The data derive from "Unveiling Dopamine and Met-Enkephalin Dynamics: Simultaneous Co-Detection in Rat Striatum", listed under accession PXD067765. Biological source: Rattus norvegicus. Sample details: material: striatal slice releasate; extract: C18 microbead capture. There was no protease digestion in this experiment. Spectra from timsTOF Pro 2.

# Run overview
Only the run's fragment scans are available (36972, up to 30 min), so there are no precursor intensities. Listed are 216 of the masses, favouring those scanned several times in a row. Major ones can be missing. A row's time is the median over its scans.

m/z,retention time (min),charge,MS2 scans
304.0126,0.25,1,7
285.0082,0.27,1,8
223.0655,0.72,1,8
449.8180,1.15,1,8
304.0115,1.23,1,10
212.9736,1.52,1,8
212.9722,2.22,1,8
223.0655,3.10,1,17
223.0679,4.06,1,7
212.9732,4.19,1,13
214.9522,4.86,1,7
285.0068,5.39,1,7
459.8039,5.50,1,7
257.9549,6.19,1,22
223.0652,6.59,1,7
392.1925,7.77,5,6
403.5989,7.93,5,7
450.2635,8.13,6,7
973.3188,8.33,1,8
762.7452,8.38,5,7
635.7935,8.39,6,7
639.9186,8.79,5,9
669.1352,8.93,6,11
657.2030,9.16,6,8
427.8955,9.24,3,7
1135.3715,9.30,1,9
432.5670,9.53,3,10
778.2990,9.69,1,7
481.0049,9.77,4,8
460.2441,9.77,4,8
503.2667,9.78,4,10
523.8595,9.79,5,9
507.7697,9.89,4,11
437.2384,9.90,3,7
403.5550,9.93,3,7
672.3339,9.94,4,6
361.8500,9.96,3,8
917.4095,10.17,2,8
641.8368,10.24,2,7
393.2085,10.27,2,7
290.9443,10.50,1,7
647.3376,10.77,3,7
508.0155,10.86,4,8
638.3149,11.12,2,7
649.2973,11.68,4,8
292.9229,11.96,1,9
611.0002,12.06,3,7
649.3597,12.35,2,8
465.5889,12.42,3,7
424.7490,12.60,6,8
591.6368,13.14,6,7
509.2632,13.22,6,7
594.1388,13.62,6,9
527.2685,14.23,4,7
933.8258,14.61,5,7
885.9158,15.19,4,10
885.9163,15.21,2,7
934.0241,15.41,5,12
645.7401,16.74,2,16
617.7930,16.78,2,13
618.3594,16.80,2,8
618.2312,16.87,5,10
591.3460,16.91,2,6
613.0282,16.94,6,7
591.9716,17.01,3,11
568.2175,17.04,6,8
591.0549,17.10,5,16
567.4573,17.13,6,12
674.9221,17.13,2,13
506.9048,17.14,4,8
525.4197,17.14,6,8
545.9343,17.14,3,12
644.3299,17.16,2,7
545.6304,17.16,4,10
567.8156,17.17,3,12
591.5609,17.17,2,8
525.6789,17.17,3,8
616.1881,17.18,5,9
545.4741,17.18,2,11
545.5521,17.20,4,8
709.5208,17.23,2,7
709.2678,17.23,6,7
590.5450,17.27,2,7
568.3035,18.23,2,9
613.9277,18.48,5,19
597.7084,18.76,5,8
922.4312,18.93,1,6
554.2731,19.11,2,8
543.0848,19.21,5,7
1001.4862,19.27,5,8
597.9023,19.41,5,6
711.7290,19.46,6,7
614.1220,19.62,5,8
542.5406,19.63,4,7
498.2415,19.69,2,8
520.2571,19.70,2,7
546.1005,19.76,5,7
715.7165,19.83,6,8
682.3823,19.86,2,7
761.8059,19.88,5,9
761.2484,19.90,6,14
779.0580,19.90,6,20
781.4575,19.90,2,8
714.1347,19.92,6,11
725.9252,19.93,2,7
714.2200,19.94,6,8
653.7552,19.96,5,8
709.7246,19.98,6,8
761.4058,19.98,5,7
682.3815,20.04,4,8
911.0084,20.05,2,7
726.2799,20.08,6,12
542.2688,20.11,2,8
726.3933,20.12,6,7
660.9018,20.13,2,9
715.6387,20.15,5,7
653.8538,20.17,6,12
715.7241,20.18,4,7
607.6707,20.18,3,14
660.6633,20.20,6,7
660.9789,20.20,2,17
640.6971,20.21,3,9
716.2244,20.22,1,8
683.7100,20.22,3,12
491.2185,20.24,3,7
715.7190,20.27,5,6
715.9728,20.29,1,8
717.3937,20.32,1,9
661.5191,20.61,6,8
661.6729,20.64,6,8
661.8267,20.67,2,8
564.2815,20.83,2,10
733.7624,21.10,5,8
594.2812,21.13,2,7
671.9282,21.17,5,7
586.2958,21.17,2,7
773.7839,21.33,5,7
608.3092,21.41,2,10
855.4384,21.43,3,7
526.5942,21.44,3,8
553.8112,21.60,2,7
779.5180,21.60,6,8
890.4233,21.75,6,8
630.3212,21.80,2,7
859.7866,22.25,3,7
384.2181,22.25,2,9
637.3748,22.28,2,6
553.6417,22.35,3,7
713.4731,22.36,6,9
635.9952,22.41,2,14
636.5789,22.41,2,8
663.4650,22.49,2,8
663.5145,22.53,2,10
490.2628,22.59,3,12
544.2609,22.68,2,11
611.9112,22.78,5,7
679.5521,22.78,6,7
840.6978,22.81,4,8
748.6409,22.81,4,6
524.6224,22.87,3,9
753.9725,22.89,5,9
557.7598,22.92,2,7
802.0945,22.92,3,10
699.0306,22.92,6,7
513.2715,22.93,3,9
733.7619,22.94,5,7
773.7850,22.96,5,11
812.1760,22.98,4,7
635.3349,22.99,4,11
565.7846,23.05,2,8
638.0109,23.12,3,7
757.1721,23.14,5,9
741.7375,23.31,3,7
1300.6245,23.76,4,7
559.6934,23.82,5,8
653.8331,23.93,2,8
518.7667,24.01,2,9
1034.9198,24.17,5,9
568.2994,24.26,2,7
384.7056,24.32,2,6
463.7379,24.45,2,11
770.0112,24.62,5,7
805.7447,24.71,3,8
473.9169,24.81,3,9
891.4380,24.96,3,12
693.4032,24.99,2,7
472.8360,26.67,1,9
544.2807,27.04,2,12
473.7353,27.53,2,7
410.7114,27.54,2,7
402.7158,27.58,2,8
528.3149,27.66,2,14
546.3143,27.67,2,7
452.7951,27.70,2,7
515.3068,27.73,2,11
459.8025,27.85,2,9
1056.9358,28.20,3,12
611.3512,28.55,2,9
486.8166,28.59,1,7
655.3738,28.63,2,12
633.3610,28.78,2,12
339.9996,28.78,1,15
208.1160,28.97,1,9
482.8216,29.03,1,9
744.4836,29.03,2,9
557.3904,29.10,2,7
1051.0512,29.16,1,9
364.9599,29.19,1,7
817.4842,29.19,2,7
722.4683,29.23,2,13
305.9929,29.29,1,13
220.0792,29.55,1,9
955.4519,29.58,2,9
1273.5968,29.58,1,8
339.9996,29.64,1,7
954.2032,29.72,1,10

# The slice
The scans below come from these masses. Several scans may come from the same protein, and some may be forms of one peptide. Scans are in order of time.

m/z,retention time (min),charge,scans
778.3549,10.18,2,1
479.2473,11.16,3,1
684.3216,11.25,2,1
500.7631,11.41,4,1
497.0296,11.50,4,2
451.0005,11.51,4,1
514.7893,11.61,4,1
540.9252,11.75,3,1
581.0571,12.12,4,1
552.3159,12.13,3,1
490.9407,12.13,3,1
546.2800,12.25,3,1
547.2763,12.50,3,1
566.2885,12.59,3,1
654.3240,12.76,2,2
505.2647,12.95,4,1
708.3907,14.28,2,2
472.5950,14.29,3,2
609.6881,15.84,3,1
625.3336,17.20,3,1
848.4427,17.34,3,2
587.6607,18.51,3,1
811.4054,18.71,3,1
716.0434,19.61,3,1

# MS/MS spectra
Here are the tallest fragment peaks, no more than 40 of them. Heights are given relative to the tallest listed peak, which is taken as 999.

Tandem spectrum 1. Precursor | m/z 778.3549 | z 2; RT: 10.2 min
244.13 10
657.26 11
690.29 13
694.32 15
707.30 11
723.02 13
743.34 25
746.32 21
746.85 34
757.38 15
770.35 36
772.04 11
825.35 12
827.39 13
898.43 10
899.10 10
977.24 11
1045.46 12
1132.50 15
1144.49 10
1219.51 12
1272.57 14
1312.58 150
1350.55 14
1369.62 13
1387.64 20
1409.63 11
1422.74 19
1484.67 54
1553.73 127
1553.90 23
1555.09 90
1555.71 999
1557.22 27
Peak assignments: 244.13 -> y2 +PQ, 827.39 -> y7, 898.43 -> y8 +A, 1045.46 -> y9 +M(+15.99), 1132.50 -> y10 +S, 1219.51 -> y11 +S, 1387.64 -> y13 +PA, 694.32 -> y13^2, 1484.67 -> y14 +P, 1312.58 -> b13, 1409.63 -> b14 +P, 1272.57 -> y12-H2O, 1369.62 -> y13-H2O, 1555.71 -> precursor
Match: APPASSM(+15.99)ADRSPQPQ
ID confidence: 99%

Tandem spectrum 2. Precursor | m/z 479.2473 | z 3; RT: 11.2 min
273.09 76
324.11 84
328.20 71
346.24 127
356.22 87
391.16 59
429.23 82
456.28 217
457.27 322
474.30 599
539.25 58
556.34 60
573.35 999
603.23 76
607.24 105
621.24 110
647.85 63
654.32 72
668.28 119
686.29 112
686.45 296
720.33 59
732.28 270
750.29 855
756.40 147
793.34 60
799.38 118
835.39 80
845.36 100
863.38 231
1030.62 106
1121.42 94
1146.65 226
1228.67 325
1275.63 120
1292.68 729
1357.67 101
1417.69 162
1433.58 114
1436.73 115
Peak assignments: 346.24 -> y3 +KAK, 474.30 -> y4 +Q, 686.45 -> y6 +LV, 1030.62 -> y9 +KSE, 1292.68 -> y11 +M(+15.99)D, 621.24 -> b5, 750.29 -> b6 +E, 863.38 -> b7 +L, 457.27 -> y4-NH3, 556.34 -> y5-NH3, 1228.67 -> y11-CH4SO, 1275.63 -> y11-NH3, 273.09 -> b2-H2O, 603.23 -> b5-H2O, 686.29 -> b6-CH4SO, 732.28 -> b6-H2O, 799.38 -> b7-CH4SO, 845.36 -> b7-H2O, 835.39 -> a7, 356.22 -> int(VQK), 391.16 -> int(M(+15.99)DK), 429.23 -> int(SELV)
Match: (+42.01)-TM(+15.99)DKSELVQKAK
ID confidence: 99%

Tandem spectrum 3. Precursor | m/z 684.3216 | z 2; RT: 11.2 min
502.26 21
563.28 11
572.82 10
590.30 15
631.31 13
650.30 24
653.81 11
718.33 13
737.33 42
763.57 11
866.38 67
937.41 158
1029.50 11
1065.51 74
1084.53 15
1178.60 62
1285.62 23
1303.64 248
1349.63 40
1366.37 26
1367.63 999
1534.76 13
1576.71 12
Peak assignments: 563.28 -> y5, 650.30 -> y6 +S, 737.33 -> y7 +S, 866.38 -> y8 +E, 937.41 -> y9 +A, 1065.51 -> y10 +K, 1178.60 -> y11 +L, 502.26 -> b4, 631.31 -> b5 +E, 718.33 -> b6 +S, 1367.63 -> precursor
Match: (+42.01)-M(+15.99)LKAESSGERTT
ID confidence: 99%

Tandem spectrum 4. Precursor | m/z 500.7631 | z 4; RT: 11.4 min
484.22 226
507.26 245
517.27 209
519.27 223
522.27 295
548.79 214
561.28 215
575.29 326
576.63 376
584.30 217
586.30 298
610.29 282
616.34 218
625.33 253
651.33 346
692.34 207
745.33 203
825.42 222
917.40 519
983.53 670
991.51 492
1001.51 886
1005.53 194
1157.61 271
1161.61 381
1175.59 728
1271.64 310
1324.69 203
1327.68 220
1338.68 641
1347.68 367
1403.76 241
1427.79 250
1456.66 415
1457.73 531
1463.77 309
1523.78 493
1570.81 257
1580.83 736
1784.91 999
Peak assignments: 519.27 -> y5, 1005.53 -> y9, 1175.59 -> y11 +GI, 1338.68 -> y12 +Y, 1523.78 -> y14 +GK, 576.63 -> y16^3 +FG, 1784.91 -> y17 +G, 825.42 -> b8, 1580.83 -> b15, 1157.61 -> y11-H2O, 1463.77 -> b14-H2O
Match: SKGFGGKYGIDKDKVDKSA
ID confidence: 90%

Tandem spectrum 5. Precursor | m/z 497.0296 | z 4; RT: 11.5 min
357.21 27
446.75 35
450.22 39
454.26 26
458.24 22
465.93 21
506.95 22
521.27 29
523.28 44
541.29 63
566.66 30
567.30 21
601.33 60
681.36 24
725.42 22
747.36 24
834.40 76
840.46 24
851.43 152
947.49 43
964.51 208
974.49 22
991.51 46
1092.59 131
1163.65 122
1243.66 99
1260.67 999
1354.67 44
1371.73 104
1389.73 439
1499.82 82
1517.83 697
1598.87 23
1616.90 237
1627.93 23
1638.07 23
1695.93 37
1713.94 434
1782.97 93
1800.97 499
Peak assignments: 450.22 -> y4, 521.27 -> y5 +A, 851.43 -> y8 +SSR, 964.51 -> y9 +I, 1092.59 -> y10 +K, 1163.65 -> y11 +A, 1260.67 -> y12 +P, 1389.73 -> y13 +E, 1517.83 -> y14 +K, 1616.90 -> y15 +V, 1713.94 -> y16 +P, 1800.97 -> y17 +S, 725.42 -> b7, 747.36 -> y7-NH3, 834.40 -> y8-NH3, 947.49 -> y9-NH3, 1243.66 -> y12-NH3, 1371.73 -> y13-H2O, 1499.82 -> y14-H2O, 1598.87 -> y15-H2O, 1695.93 -> y16-H2O, 1782.97 -> y17-H2O, 357.21 -> int(VKE), 454.26 -> int(PVKE)
Match: ALSPVKEPAKISSRATSSR
ID confidence: 99%

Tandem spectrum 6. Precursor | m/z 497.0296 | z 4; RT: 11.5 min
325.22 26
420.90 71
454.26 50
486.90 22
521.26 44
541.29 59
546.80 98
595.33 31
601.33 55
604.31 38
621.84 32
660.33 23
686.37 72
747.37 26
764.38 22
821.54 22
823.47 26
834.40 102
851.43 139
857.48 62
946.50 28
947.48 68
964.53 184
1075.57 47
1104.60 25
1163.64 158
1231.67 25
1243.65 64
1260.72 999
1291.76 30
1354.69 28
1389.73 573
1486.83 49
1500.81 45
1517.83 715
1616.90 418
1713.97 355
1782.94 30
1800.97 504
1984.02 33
The same precursor as scan 5 and at about the same time. The peaks in common include that scan's y8, y9, y11, y13, y14, y15, y16 and y17.
Peak assignments: 521.26 -> y5, 764.38 -> y7 +SR, 851.43 -> y8 +S, 964.53 -> y9 +I, 546.80 -> y10^2 +K, 1163.64 -> y11 +A, 420.90 -> y12^3 +P, 1389.73 -> y13 +E, 1517.83 -> y14 +K, 1616.90 -> y15 +V, 1713.97 -> y16 +P, 857.48 -> y16^2, 1800.97 -> y17 +S, 660.33 -> y6-NH3, 747.37 -> y7-NH3, 834.40 -> y8-NH3, 946.50 -> y9-H2O, 947.48 -> y9-NH3, 1075.57 -> y10-NH3, 1243.65 -> y12-NH3, 621.84 -> y12-H2O^2, 686.37 -> y13-H2O^2, 1500.81 -> y14-NH3, 1782.94 -> y17-H2O, 325.22 -> int(PVK), 454.26 -> int(PVKE)
Match: ALSPVKEPAKISSRATSSR
ID confidence: 99%

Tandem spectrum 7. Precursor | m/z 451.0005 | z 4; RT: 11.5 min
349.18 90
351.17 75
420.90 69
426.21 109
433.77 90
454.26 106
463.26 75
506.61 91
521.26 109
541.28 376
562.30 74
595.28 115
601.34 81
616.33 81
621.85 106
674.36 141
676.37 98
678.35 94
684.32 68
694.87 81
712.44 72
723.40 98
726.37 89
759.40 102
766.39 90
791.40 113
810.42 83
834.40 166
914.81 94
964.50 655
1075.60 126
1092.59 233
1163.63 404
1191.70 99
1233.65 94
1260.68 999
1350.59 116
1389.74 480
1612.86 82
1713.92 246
Compared with scan 5, the neutral mass is about 184.12 Da lighter. Shared peaks include that scan's y5, y9, y10, y11, y12, y13 and y16.
Peak assignments: 349.18 -> y3 +SSR, 521.26 -> y5 +AT, 426.21 -> y8^2 +SSR, 964.50 -> y9 +I, 1092.59 -> y10 +K, 1163.63 -> y11 +A, 1260.68 -> y12 +P, 420.90 -> y12^3, 1389.74 -> y13 +E, 759.40 -> y14^2 +K, 506.61 -> y14^3, 1713.92 -> y16 +PV, 541.28 -> b5, 676.37 -> b13^2, 834.40 -> y8-NH3, 1075.60 -> y10-NH3, 621.85 -> y12-H2O^2, 454.26 -> int(PVKE)
Match: SPVKEPAKISSRATSSR
ID confidence: 99%

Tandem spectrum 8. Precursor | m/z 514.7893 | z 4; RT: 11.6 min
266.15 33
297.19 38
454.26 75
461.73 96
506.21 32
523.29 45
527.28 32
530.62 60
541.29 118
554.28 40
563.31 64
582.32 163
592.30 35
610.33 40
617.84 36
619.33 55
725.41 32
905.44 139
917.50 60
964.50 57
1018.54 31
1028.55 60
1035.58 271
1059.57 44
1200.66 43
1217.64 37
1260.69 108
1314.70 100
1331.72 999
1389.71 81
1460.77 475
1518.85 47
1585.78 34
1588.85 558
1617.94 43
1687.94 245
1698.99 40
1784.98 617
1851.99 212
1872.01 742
Relative to scan 5, the neutral mass is about 71.04 Da heavier. Shared peaks include scan 5's b7. Shifted by that mass: that scan's y12 to 1331.72 (y13 here), y13 to 1460.77 (y14 here), y14 to 1588.85 (y15 here), y15 to 1687.94 (y16 here), y16 to 1784.98 (y17 here).
Peak assignments: 592.30 -> y6, 461.73 -> y9^2 +SSR, 582.32 -> y11^2 +KI, 617.84 -> y12^2 +A, 1331.72 -> y13 +P, 1460.77 -> y14 +E, 1588.85 -> y15 +K, 1687.94 -> y16 +V, 563.31 -> y16^3, 1784.98 -> y17 +P, 1872.01 -> y18 +S, 725.41 -> b7, 905.44 -> y9-NH3, 1217.64 -> y12-NH3, 1314.70 -> y13-NH3, 1518.85 -> b15-NH3, 297.19 -> int(PAK), 454.26 -> int(PVKE)
Match: ALSPVKEPAKISSRATSSRA
ID confidence: 99%

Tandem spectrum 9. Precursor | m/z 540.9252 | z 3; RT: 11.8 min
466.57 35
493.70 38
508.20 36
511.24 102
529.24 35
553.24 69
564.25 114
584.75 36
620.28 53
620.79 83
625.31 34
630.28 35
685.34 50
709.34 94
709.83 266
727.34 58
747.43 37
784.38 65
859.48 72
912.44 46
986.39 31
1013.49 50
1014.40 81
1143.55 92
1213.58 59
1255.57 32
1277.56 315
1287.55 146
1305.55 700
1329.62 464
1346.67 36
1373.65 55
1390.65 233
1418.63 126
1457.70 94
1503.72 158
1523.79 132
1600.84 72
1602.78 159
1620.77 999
Peak assignments: 784.38 -> y7, 912.44 -> y8 +Q, 1329.62 -> y12, 1457.70 -> y13 +K, 709.34 -> b6, 584.75 -> b10^2, 1305.55 -> b11 +H, 1418.63 -> b12 +L, 709.83 -> b12^2, 1287.55 -> b11-H2O, 1277.56 -> a11, 1390.65 -> a12, 1620.77 -> precursor
Match: YKDSSKQDESHLLA
ID confidence: 99%

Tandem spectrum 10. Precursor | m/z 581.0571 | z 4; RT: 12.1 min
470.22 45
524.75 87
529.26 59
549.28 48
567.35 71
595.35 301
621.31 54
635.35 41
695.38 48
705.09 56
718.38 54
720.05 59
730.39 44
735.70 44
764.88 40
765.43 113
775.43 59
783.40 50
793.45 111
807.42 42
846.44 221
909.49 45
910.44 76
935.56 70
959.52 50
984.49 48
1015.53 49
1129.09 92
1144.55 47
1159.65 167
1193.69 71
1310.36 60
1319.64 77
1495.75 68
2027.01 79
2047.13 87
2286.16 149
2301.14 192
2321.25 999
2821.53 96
Peak assignments: 635.35 -> y5, 910.44 -> y7 +QM(+15.99), 1144.55 -> y9 +PH, 764.88 -> y12^2 +KQQ, 595.35 -> b5, 793.45 -> b7 +PT, 2027.01 -> b17, 718.38 -> y6-CH4SO, 846.44 -> y7-CH4SO, 775.43 -> b7-H2O, 1159.65 -> b10-H2O
Match: VLRPEPTKQQPHQM(+15.99)RPSLY
ID confidence: 90%

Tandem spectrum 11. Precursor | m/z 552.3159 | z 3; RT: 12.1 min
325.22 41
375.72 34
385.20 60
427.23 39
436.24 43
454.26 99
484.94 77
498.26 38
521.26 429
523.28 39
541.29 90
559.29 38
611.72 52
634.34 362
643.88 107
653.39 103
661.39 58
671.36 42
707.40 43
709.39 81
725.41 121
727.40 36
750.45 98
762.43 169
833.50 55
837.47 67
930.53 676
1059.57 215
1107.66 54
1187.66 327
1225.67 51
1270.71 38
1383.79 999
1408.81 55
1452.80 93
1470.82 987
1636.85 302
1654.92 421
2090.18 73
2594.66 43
Against scan 5, this peptide measures about 330.16 Da lighter. The peaks in common include that scan's b7. Moved by the same mass: that scan's y8 to 521.26 (y5 here), y9 to 634.34 (y6 here), y10 to 762.43 (y7 here), y11 to 833.50 (y8 here), y13 to 1059.57 (y10 here).
Peak assignments: 521.26 -> y5, 634.34 -> y6 +I, 762.43 -> y7 +K, 833.50 -> y8 +A, 930.53 -> y9 +P, 1059.57 -> y10 +E, 1187.66 -> y11 +K, 643.88 -> y12^2 +V, 1383.79 -> y13 +P, 1470.82 -> y14 +S, 725.41 -> b7, 1452.80 -> y14-H2O, 727.40 -> y14-NH3^2, 707.40 -> b7-H2O, 1654.92 -> precursor, 325.22 -> int(PVK), 454.26 -> int(PVKE)
Match: ALSPVKEPAKISSRAT
ID confidence: 99%

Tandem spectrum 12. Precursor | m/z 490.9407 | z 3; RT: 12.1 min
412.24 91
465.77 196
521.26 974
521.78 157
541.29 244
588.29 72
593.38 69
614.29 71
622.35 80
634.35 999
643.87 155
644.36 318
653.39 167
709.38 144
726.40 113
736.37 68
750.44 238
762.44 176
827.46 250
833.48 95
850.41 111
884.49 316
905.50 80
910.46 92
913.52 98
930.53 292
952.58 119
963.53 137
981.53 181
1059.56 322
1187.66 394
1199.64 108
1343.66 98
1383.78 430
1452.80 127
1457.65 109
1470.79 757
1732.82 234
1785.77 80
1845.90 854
Against scan 11, this peptide measures about 184.13 Da lighter. The peaks in common include that scan's y6, y7, y8, y9, y10, y11, y12^2 and y13. Shifted by that mass: scan 11's b7 to 541.29 (b5 here).
Peak assignments: 521.26 -> y5, 634.35 -> y6 +I, 762.44 -> y7 +K, 833.48 -> y8 +A, 930.53 -> y9 +P, 465.77 -> y9^2, 1059.56 -> y10 +E, 1187.66 -> y11 +K, 643.87 -> y12^2 +V, 1383.78 -> y13 +P, 412.24 -> b4, 541.29 -> b5 +E, 709.38 -> b7 +PA, 622.35 -> int(PVKEPA)
Match: SPVKEPAKISSRAT
ID confidence: 99%

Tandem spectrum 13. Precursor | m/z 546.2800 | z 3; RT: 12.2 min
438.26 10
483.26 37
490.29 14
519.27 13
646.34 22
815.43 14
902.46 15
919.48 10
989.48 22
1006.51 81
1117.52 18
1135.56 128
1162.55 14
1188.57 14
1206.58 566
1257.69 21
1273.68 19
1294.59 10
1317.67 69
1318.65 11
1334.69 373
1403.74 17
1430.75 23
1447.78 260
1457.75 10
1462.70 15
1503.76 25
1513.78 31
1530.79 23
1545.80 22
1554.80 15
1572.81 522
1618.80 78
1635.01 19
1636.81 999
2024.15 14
Compared with scan 3, this peptide measures about 269.19 Da heavier. Moved by the same mass: scan 3's y6 to 919.48 (y8 here), y7 to 1006.51 (y9 here), y8 to 1135.56 (y10 here), y9 to 1206.58 (y11 here), y10 to 1334.69 (y12 here).
Peak assignments: 490.29 -> y4, 919.48 -> y8, 1006.51 -> y9 +S, 1135.56 -> y10 +E, 1206.58 -> y11 +A, 1334.69 -> y12 +K, 1447.78 -> y13 +L, 483.26 -> y13^3, 1462.70 -> b13, 815.43 -> y7-NH3, 902.46 -> y8-NH3, 989.48 -> y9-NH3, 1188.57 -> y11-H2O, 1317.67 -> y12-NH3, 1430.75 -> y13-NH3, 438.26 -> b4-CH4SO, 1636.81 -> precursor, 1318.65 -> y12-NH3+i
Match: (+42.01)-M(+15.99)LKAESSGERTTLR
ID confidence: 99%

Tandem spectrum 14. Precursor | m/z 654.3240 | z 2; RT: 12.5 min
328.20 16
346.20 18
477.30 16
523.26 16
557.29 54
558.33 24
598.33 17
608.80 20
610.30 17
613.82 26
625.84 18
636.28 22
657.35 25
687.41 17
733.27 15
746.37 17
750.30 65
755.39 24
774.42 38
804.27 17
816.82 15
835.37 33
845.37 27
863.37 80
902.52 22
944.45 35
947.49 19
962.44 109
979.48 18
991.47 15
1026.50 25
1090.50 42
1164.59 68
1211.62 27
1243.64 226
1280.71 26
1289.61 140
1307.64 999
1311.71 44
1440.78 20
Relative to scan 2, the neutral mass is about 128.09 Da lighter. Shared peaks include scan 2's b6 and b7. Moved by the same mass: that scan's y4 to 346.20 (y3 here), y9 to 902.52 (y8 here), y11 to 1164.59 (y10 here).
Peak assignments: 346.20 -> y3 +QKA, 558.33 -> y5 +LV, 687.41 -> y6 +E, 774.42 -> y7 +S, 902.52 -> y8 +K, 1164.59 -> y10 +M(+15.99)D, 750.30 -> b6, 863.37 -> b7 +L, 962.44 -> b8 +V, 1090.50 -> b9 +Q, 328.20 -> y3-H2O, 733.27 -> b6-NH3, 845.37 -> b7-H2O, 944.45 -> b8-H2O, 1026.50 -> b9-CH4SO, 835.37 -> a7, 1307.64 -> precursor
Match: (+42.01)-TM(+15.99)DKSELVQKA
ID confidence: 99%

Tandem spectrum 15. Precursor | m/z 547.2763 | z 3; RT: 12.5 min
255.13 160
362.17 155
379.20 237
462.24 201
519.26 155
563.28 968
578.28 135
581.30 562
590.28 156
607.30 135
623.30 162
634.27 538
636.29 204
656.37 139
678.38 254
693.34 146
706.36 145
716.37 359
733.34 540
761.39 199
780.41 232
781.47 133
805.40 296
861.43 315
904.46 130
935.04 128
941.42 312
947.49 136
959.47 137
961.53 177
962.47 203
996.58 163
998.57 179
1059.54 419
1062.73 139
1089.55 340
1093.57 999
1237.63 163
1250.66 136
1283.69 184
Peak assignments: 255.13 -> y2 +VH, 634.27 -> y5 +YSE, 733.34 -> y6 +V, 861.43 -> y7 +K, 962.47 -> y8 +T, 1059.54 -> y9 +P, 716.37 -> y13^2, 379.20 -> b4, 581.30 -> b6 +TT, 693.34 -> b13^2, 462.24 -> b5-H2O, 563.28 -> b6-H2O, 761.39 -> b8-H2O
Match: HAAVTTPTKVYSEVH
ID confidence: 99%

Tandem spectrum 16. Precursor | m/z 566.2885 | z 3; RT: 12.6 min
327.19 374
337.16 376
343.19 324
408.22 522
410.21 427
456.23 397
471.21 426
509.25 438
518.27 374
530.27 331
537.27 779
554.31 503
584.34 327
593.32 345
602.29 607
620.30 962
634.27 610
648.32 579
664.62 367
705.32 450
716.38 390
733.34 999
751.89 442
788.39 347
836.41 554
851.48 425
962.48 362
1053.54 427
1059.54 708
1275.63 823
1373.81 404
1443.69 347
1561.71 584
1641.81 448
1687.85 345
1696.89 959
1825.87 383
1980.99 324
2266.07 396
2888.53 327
Compared with scan 15, the neutral mass is about 57.04 Da heavier. The peaks in common include scan 15's y5, y6, y8, y9 and y13^2.
Peak assignments: 471.21 -> y4, 634.27 -> y5 +Y, 733.34 -> y6 +V, 962.48 -> y8 +TK, 1059.54 -> y9 +P, 530.27 -> y9^2, 716.38 -> y13^2, 751.89 -> y14^2 +A, 337.16 -> b4, 537.27 -> b6 +VT, 836.41 -> b9 +TPT, 620.30 -> b7-H2O, 648.32 -> b13-H2O^2, 327.19 -> int(PTK), 343.19 -> int(AAVT)
Match: GHAAVTTPTKVYSEVH
ID confidence: 99%

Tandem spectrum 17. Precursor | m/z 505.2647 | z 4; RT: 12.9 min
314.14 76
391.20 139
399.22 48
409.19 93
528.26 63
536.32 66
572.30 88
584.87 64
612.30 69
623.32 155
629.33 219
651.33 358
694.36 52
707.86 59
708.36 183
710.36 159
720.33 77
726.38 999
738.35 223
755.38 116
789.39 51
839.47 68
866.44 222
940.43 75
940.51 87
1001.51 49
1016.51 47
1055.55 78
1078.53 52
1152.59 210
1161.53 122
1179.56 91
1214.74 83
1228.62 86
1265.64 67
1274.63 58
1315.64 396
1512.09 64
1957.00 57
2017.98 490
Peak assignments: 572.30 -> y5, 629.33 -> y6 +G, 726.38 -> y7 +P, 839.47 -> y8 +L, 940.51 -> y9 +T, 1055.55 -> y10 +D, 528.26 -> y10^2, 1152.59 -> y11 +P, 391.20 -> b3 +SRF, 651.33 -> b5 +PY, 738.35 -> b6 +S, 866.44 -> b7 +K, 1078.53 -> b9 +PD, 1179.56 -> b10 +T, 612.30 -> y6-NH3, 708.36 -> y7-H2O, 720.33 -> b6-H2O, 1161.53 -> b10-H2O, 1274.63 -> b11-H2O, 623.32 -> a5, 710.36 -> a6, 314.14 -> int(PDT), 536.32 -> int(PGPRK)
Match: SRFPYSKPDTLPGPRKDG
ID confidence: 99%

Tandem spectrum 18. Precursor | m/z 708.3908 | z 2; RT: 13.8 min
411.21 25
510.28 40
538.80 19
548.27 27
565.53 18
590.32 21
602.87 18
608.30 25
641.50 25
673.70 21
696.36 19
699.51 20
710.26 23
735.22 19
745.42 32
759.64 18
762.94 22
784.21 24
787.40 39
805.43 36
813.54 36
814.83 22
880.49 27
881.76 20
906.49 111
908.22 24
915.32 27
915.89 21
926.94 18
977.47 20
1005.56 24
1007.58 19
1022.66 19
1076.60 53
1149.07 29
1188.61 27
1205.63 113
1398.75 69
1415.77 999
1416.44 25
Peak assignments: 590.32 -> y5, 805.43 -> y7 +SK, 906.49 -> y8 +T, 1005.56 -> y9 +V, 1076.60 -> y10 +A, 538.80 -> y10^2, 1205.63 -> y11 +E, 411.21 -> b4, 510.28 -> b5 +V, 787.40 -> y7-H2O, 1188.61 -> y11-NH3, 1415.77 -> precursor
Match: PIEAVTSKTSNIR
ID confidence: 99%

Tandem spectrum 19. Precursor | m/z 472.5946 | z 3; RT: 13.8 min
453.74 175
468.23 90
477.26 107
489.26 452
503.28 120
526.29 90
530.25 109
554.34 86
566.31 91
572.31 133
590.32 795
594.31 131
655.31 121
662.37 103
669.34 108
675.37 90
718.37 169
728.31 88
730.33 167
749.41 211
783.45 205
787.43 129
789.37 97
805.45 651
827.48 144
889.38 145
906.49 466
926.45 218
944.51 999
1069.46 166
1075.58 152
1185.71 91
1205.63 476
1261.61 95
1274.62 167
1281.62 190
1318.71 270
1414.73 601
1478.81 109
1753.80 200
The same neutral mass as scan 18, in a different charge state and at about the same time. The peaks in common include that scan's y5, y8 and y11.
Peak assignments: 489.26 -> y4, 590.32 -> y5 +T, 805.45 -> y7 +SK, 906.49 -> y8 +T, 453.74 -> y8^2, 503.28 -> y9^2 +V, 1205.63 -> y11 +EA, 1318.71 -> y12 +I, 572.31 -> y5-H2O, 787.43 -> y7-H2O, 594.31 -> y11-H2O^2
Match: PIEAVTSKTSNIR
ID confidence: 99%

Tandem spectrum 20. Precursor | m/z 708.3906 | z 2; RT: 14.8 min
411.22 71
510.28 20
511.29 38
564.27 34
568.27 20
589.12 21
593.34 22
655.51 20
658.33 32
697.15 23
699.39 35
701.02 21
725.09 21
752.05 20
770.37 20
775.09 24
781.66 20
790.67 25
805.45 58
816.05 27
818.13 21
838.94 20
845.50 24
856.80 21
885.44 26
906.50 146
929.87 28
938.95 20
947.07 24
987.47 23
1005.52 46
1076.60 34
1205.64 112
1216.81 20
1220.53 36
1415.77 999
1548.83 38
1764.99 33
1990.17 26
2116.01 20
The same precursor as scan 18. Shared peaks include that scan's b4, y8, y10 and y11.
Peak assignments: 805.45 -> y7, 906.50 -> y8 +T, 1076.60 -> y10 +AV, 1205.64 -> y11 +E, 411.22 -> b4, 699.39 -> precursor-H2O^2, 1415.77 -> precursor
Match: PIEAVTSKTSNIR
ID confidence: 90%

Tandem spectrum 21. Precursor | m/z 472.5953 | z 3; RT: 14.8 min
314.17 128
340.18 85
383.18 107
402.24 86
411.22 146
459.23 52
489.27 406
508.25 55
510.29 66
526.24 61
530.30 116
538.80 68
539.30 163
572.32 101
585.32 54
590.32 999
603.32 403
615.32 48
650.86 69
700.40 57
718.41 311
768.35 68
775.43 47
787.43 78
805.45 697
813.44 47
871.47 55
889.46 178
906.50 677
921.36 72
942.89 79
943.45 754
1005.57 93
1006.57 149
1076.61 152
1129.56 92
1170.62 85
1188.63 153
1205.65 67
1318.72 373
Same precursor as scan 19. Recurring here: scan 19's y4, y5, y7, y8, y11 and y12.
Peak assignments: 402.24 -> y3 +NIR, 489.27 -> y4 +S, 590.32 -> y5 +T, 718.41 -> y6 +K, 805.45 -> y7 +S, 906.50 -> y8 +T, 1005.57 -> y9 +V, 1076.61 -> y10 +A, 538.80 -> y10^2, 1205.65 -> y11 +E, 603.32 -> y11^2, 1318.72 -> y12 +I, 340.18 -> b3 +PIE, 411.22 -> b4 +A, 510.29 -> b5 +V, 572.32 -> y5-H2O, 700.40 -> y6-H2O, 787.43 -> y7-H2O, 889.46 -> y8-NH3, 530.30 -> y10-NH3^2, 1188.63 -> y11-NH3, 650.86 -> y12-H2O^2, 314.17 -> int(IEA)
Match: PIEAVTSKTSNIR
ID confidence: 99%

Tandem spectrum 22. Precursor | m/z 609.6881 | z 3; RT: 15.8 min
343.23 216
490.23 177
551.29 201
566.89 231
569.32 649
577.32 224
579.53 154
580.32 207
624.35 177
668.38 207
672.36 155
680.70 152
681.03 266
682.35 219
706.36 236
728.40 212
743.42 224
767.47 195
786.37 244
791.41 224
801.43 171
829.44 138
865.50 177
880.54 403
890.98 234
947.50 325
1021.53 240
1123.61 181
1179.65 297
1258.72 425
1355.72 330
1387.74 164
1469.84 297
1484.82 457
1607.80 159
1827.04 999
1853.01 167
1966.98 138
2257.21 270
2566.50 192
Peak assignments: 343.23 -> y3 +PVK, 569.32 -> y5 +PE, 668.38 -> y6 +V, 767.47 -> y7 +V, 880.54 -> y8 +L, 1469.84 -> y13, 865.50 -> y15^2 +PY, 577.32 -> y15^3, 682.35 -> b6, 947.50 -> b8 +HK, 580.32 -> b10^2 +LV, 1258.72 -> b11 +V, 1355.72 -> b12 +P, 1484.82 -> b13 +E, 791.41 -> b14^2 +P, 801.43 -> b7-H2O, 1827.04 -> precursor
Match: PPYIPNHKLVVPEPVK
ID confidence: 99%

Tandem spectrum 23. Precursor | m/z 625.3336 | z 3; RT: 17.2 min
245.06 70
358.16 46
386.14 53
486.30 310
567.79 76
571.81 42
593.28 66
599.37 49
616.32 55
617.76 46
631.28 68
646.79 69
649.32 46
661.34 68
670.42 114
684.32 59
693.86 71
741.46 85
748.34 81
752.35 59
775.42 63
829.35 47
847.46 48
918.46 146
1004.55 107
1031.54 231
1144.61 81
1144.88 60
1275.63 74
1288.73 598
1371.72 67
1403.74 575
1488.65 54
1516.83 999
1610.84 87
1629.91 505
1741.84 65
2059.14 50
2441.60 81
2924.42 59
Peak assignments: 486.30 -> y4, 599.37 -> y5 +L, 670.42 -> y6 +A, 741.46 -> y7 +A, 1288.73 -> y11, 1403.74 -> y12 +D, 1516.83 -> y13 +L, 1629.91 -> y14 +I, 358.16 -> b3 +DEI, 1275.63 -> b11, 693.86 -> y12-NH3^2
Match: DEILDYRDLAALPKNK
ID confidence: 99%

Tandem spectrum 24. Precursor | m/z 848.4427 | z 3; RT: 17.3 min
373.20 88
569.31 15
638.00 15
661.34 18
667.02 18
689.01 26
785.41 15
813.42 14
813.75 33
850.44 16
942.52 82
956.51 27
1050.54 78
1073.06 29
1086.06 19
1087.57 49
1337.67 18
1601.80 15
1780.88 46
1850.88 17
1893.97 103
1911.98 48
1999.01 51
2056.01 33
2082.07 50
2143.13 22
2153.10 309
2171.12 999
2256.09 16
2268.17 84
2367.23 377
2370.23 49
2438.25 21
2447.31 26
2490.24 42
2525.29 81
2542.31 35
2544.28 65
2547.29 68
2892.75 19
Peak assignments: 373.20 -> y4, 1601.80 -> y16, 942.52 -> b8, 1911.98 -> b17, 956.51 -> b17^2, 1999.01 -> b18 +S, 1050.54 -> b19^2 +T, 2171.12 -> b20 +A, 1086.06 -> b20^2, 2268.17 -> b21 +P, 2367.23 -> b22 +V, 2438.25 -> b23 +A, 2370.23 -> y23-NH3, 1780.88 -> b16-H2O, 1893.97 -> b17-H2O, 2082.07 -> b19-H2O, 2153.10 -> b20-H2O, 2143.13 -> a20
Match: RRPLGNFTPPPTYAETLSTAPVAS
ID confidence: 90%

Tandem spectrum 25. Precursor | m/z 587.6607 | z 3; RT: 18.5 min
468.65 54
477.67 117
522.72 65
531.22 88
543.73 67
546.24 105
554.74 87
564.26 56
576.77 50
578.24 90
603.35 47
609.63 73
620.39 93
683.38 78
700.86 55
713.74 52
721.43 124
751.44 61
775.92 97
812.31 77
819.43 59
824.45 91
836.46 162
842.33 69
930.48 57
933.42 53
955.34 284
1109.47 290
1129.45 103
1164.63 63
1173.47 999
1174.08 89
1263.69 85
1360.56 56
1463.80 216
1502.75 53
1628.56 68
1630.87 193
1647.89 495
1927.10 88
Peak assignments: 620.39 -> y5, 721.43 -> y6 +T, 836.46 -> y7 +D, 1164.63 -> y10 +TNL, 1263.69 -> y11 +V, 1463.80 -> y13 +VT, 775.92 -> y14^2 +S, 1647.89 -> y15 +P, 824.45 -> y15^2, 603.35 -> y5-NH3, 819.43 -> y7-NH3, 1630.87 -> y15-NH3
Match: LPSVTVTNLDTFGRLK
ID confidence: 99%

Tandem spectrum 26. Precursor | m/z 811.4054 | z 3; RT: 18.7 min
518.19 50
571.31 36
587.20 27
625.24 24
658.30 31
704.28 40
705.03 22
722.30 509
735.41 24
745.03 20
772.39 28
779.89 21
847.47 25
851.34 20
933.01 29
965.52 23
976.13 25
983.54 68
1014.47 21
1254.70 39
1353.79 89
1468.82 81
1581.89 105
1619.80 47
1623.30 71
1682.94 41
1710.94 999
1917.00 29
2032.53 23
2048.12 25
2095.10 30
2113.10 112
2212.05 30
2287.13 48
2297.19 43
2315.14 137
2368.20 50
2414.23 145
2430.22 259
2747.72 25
Peak assignments: 625.24 -> y6, 722.30 -> y7 +P, 851.34 -> y8 +E, 571.31 -> b11^2, 1254.70 -> b12 +L, 1353.79 -> b13 +V, 1468.82 -> b14 +D, 1581.89 -> b15 +L, 1710.94 -> b16 +E, 933.01 -> b18^2 +PG, 983.54 -> b19^2 +T, 2113.10 -> b20 +M(+15.99), 2315.14 -> b22 +DS, 658.30 -> y7-CH4SO, 704.28 -> y7-H2O, 2297.19 -> y22-CH4SO, 847.47 -> b16-NH3^2, 2095.10 -> b20-H2O, 1682.94 -> a16, 2287.13 -> a22, 518.19 -> int(PGTM(+15.99)D)
Match: AAGNKYVPRAILVDLEPGTM(+15.99)DSV
ID confidence: 99%

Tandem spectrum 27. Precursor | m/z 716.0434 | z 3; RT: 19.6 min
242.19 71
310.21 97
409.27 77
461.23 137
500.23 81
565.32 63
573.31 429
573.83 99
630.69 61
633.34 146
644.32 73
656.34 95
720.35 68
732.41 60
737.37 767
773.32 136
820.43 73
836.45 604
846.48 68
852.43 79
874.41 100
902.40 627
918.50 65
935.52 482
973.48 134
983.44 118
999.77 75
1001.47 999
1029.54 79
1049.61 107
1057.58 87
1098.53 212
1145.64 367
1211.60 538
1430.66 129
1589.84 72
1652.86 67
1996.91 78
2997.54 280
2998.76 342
Peak assignments: 461.23 -> y4, 737.37 -> y6 +YL, 836.45 -> y7 +V, 935.52 -> y8 +V, 1145.64 -> y10 +PL, 573.31 -> y10^2, 644.32 -> b6, 902.40 -> b8 +EE, 1001.47 -> b9 +V, 1098.53 -> b10 +P, 1211.60 -> b11 +L, 720.35 -> y6-NH3, 918.50 -> y8-NH3, 983.44 -> b9-H2O, 874.41 -> a8, 973.48 -> a9, 310.21 -> int(VPL), 409.27 -> int(VPLV)
Match: KVASEEEEVPLVVYLKENA
ID confidence: 90%

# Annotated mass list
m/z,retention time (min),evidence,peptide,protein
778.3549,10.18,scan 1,APPASSM(+15.99)ADRSPQPQ,Synpo
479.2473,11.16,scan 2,(+42.01)-TM(+15.99)DKSELVQKAK,Ywhab
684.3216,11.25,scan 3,(+42.01)-M(+15.99)LKAESSGERTT,Ppp1r9a
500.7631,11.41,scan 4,SKGFGGKYGIDKDKVDKSA,Cttn
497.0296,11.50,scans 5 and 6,ALSPVKEPAKISSRATSSR,Synpo
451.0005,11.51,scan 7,SPVKEPAKISSRATSSR,Synpo
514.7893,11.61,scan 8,ALSPVKEPAKISSRATSSRA,Synpo
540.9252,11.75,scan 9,YKDSSKQDESHLLA,Penk
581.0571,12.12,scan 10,VLRPEPTKQQPHQM(+15.99)RPSLY,Synpo
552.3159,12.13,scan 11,ALSPVKEPAKISSRAT,Synpo
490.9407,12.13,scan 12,SPVKEPAKISSRAT,Synpo
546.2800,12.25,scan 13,(+42.01)-M(+15.99)LKAESSGERTTLR,Ppp1r9a
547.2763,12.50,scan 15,HAAVTTPTKVYSEVH,Synpo
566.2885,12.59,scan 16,GHAAVTTPTKVYSEVH,Synpo
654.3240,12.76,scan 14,(+42.01)-TM(+15.99)DKSELVQKA,Ywhab
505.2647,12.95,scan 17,SRFPYSKPDTLPGPRKDG,Ablim2
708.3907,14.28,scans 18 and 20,PIEAVTSKTSNIR,Cttn
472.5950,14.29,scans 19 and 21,PIEAVTSKTSNIR,Cttn
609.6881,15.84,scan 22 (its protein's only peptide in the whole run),PPYIPNHKLVVPEPVK,Necab2 (rests on one peptide)
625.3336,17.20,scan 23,DEILDYRDLAALPKNK,Ablim2
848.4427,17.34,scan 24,RRPLGNFTPPPTYAETLSTAPVAS,Synpo
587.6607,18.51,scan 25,LPSVTVTNLDTFGRLK,Ppp1r9a
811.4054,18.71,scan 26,AAGNKYVPRAILVDLEPGTM(+15.99)DSV,Tubb2a
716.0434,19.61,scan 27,KVASEEEEVPLVVYLKENA,Synpo

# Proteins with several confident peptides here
- Scans 1, 5, 6, 7, 8, 10, 11, 12, 15, 16, 24 and 27: 11 peptides of Synaptopodin (Synpo, Q9Z327). These scans cover residues 255-273, 444-459, 504-518, 542-565 and 786-824 of its 931 residues.
- Scans 2 and 14: 2 peptides of 14-3-3 protein beta/alpha (Ywhab, P35213). These scans cover residues 2-13 of its 246 residues.
- Scans 3, 13 and 25: 3 peptides of Neurabin-1 (Ppp1r9a, O35867). These scans cover residues 1-14 and 238-253 of its 1095 residues.
- Scans 4, 18, 19, 20 and 21: 2 peptides of Src substrate cortactin (Cttn, Q66HL2). These scans cover residues 192-210 and 302-314 of its 509 residues.
- Scans 17 and 23: 2 peptides of Actin-binding LIM protein 2 (Ablim2, Q6KC51). These scans cover residues 305-320 and 506-523 of its 612 residues.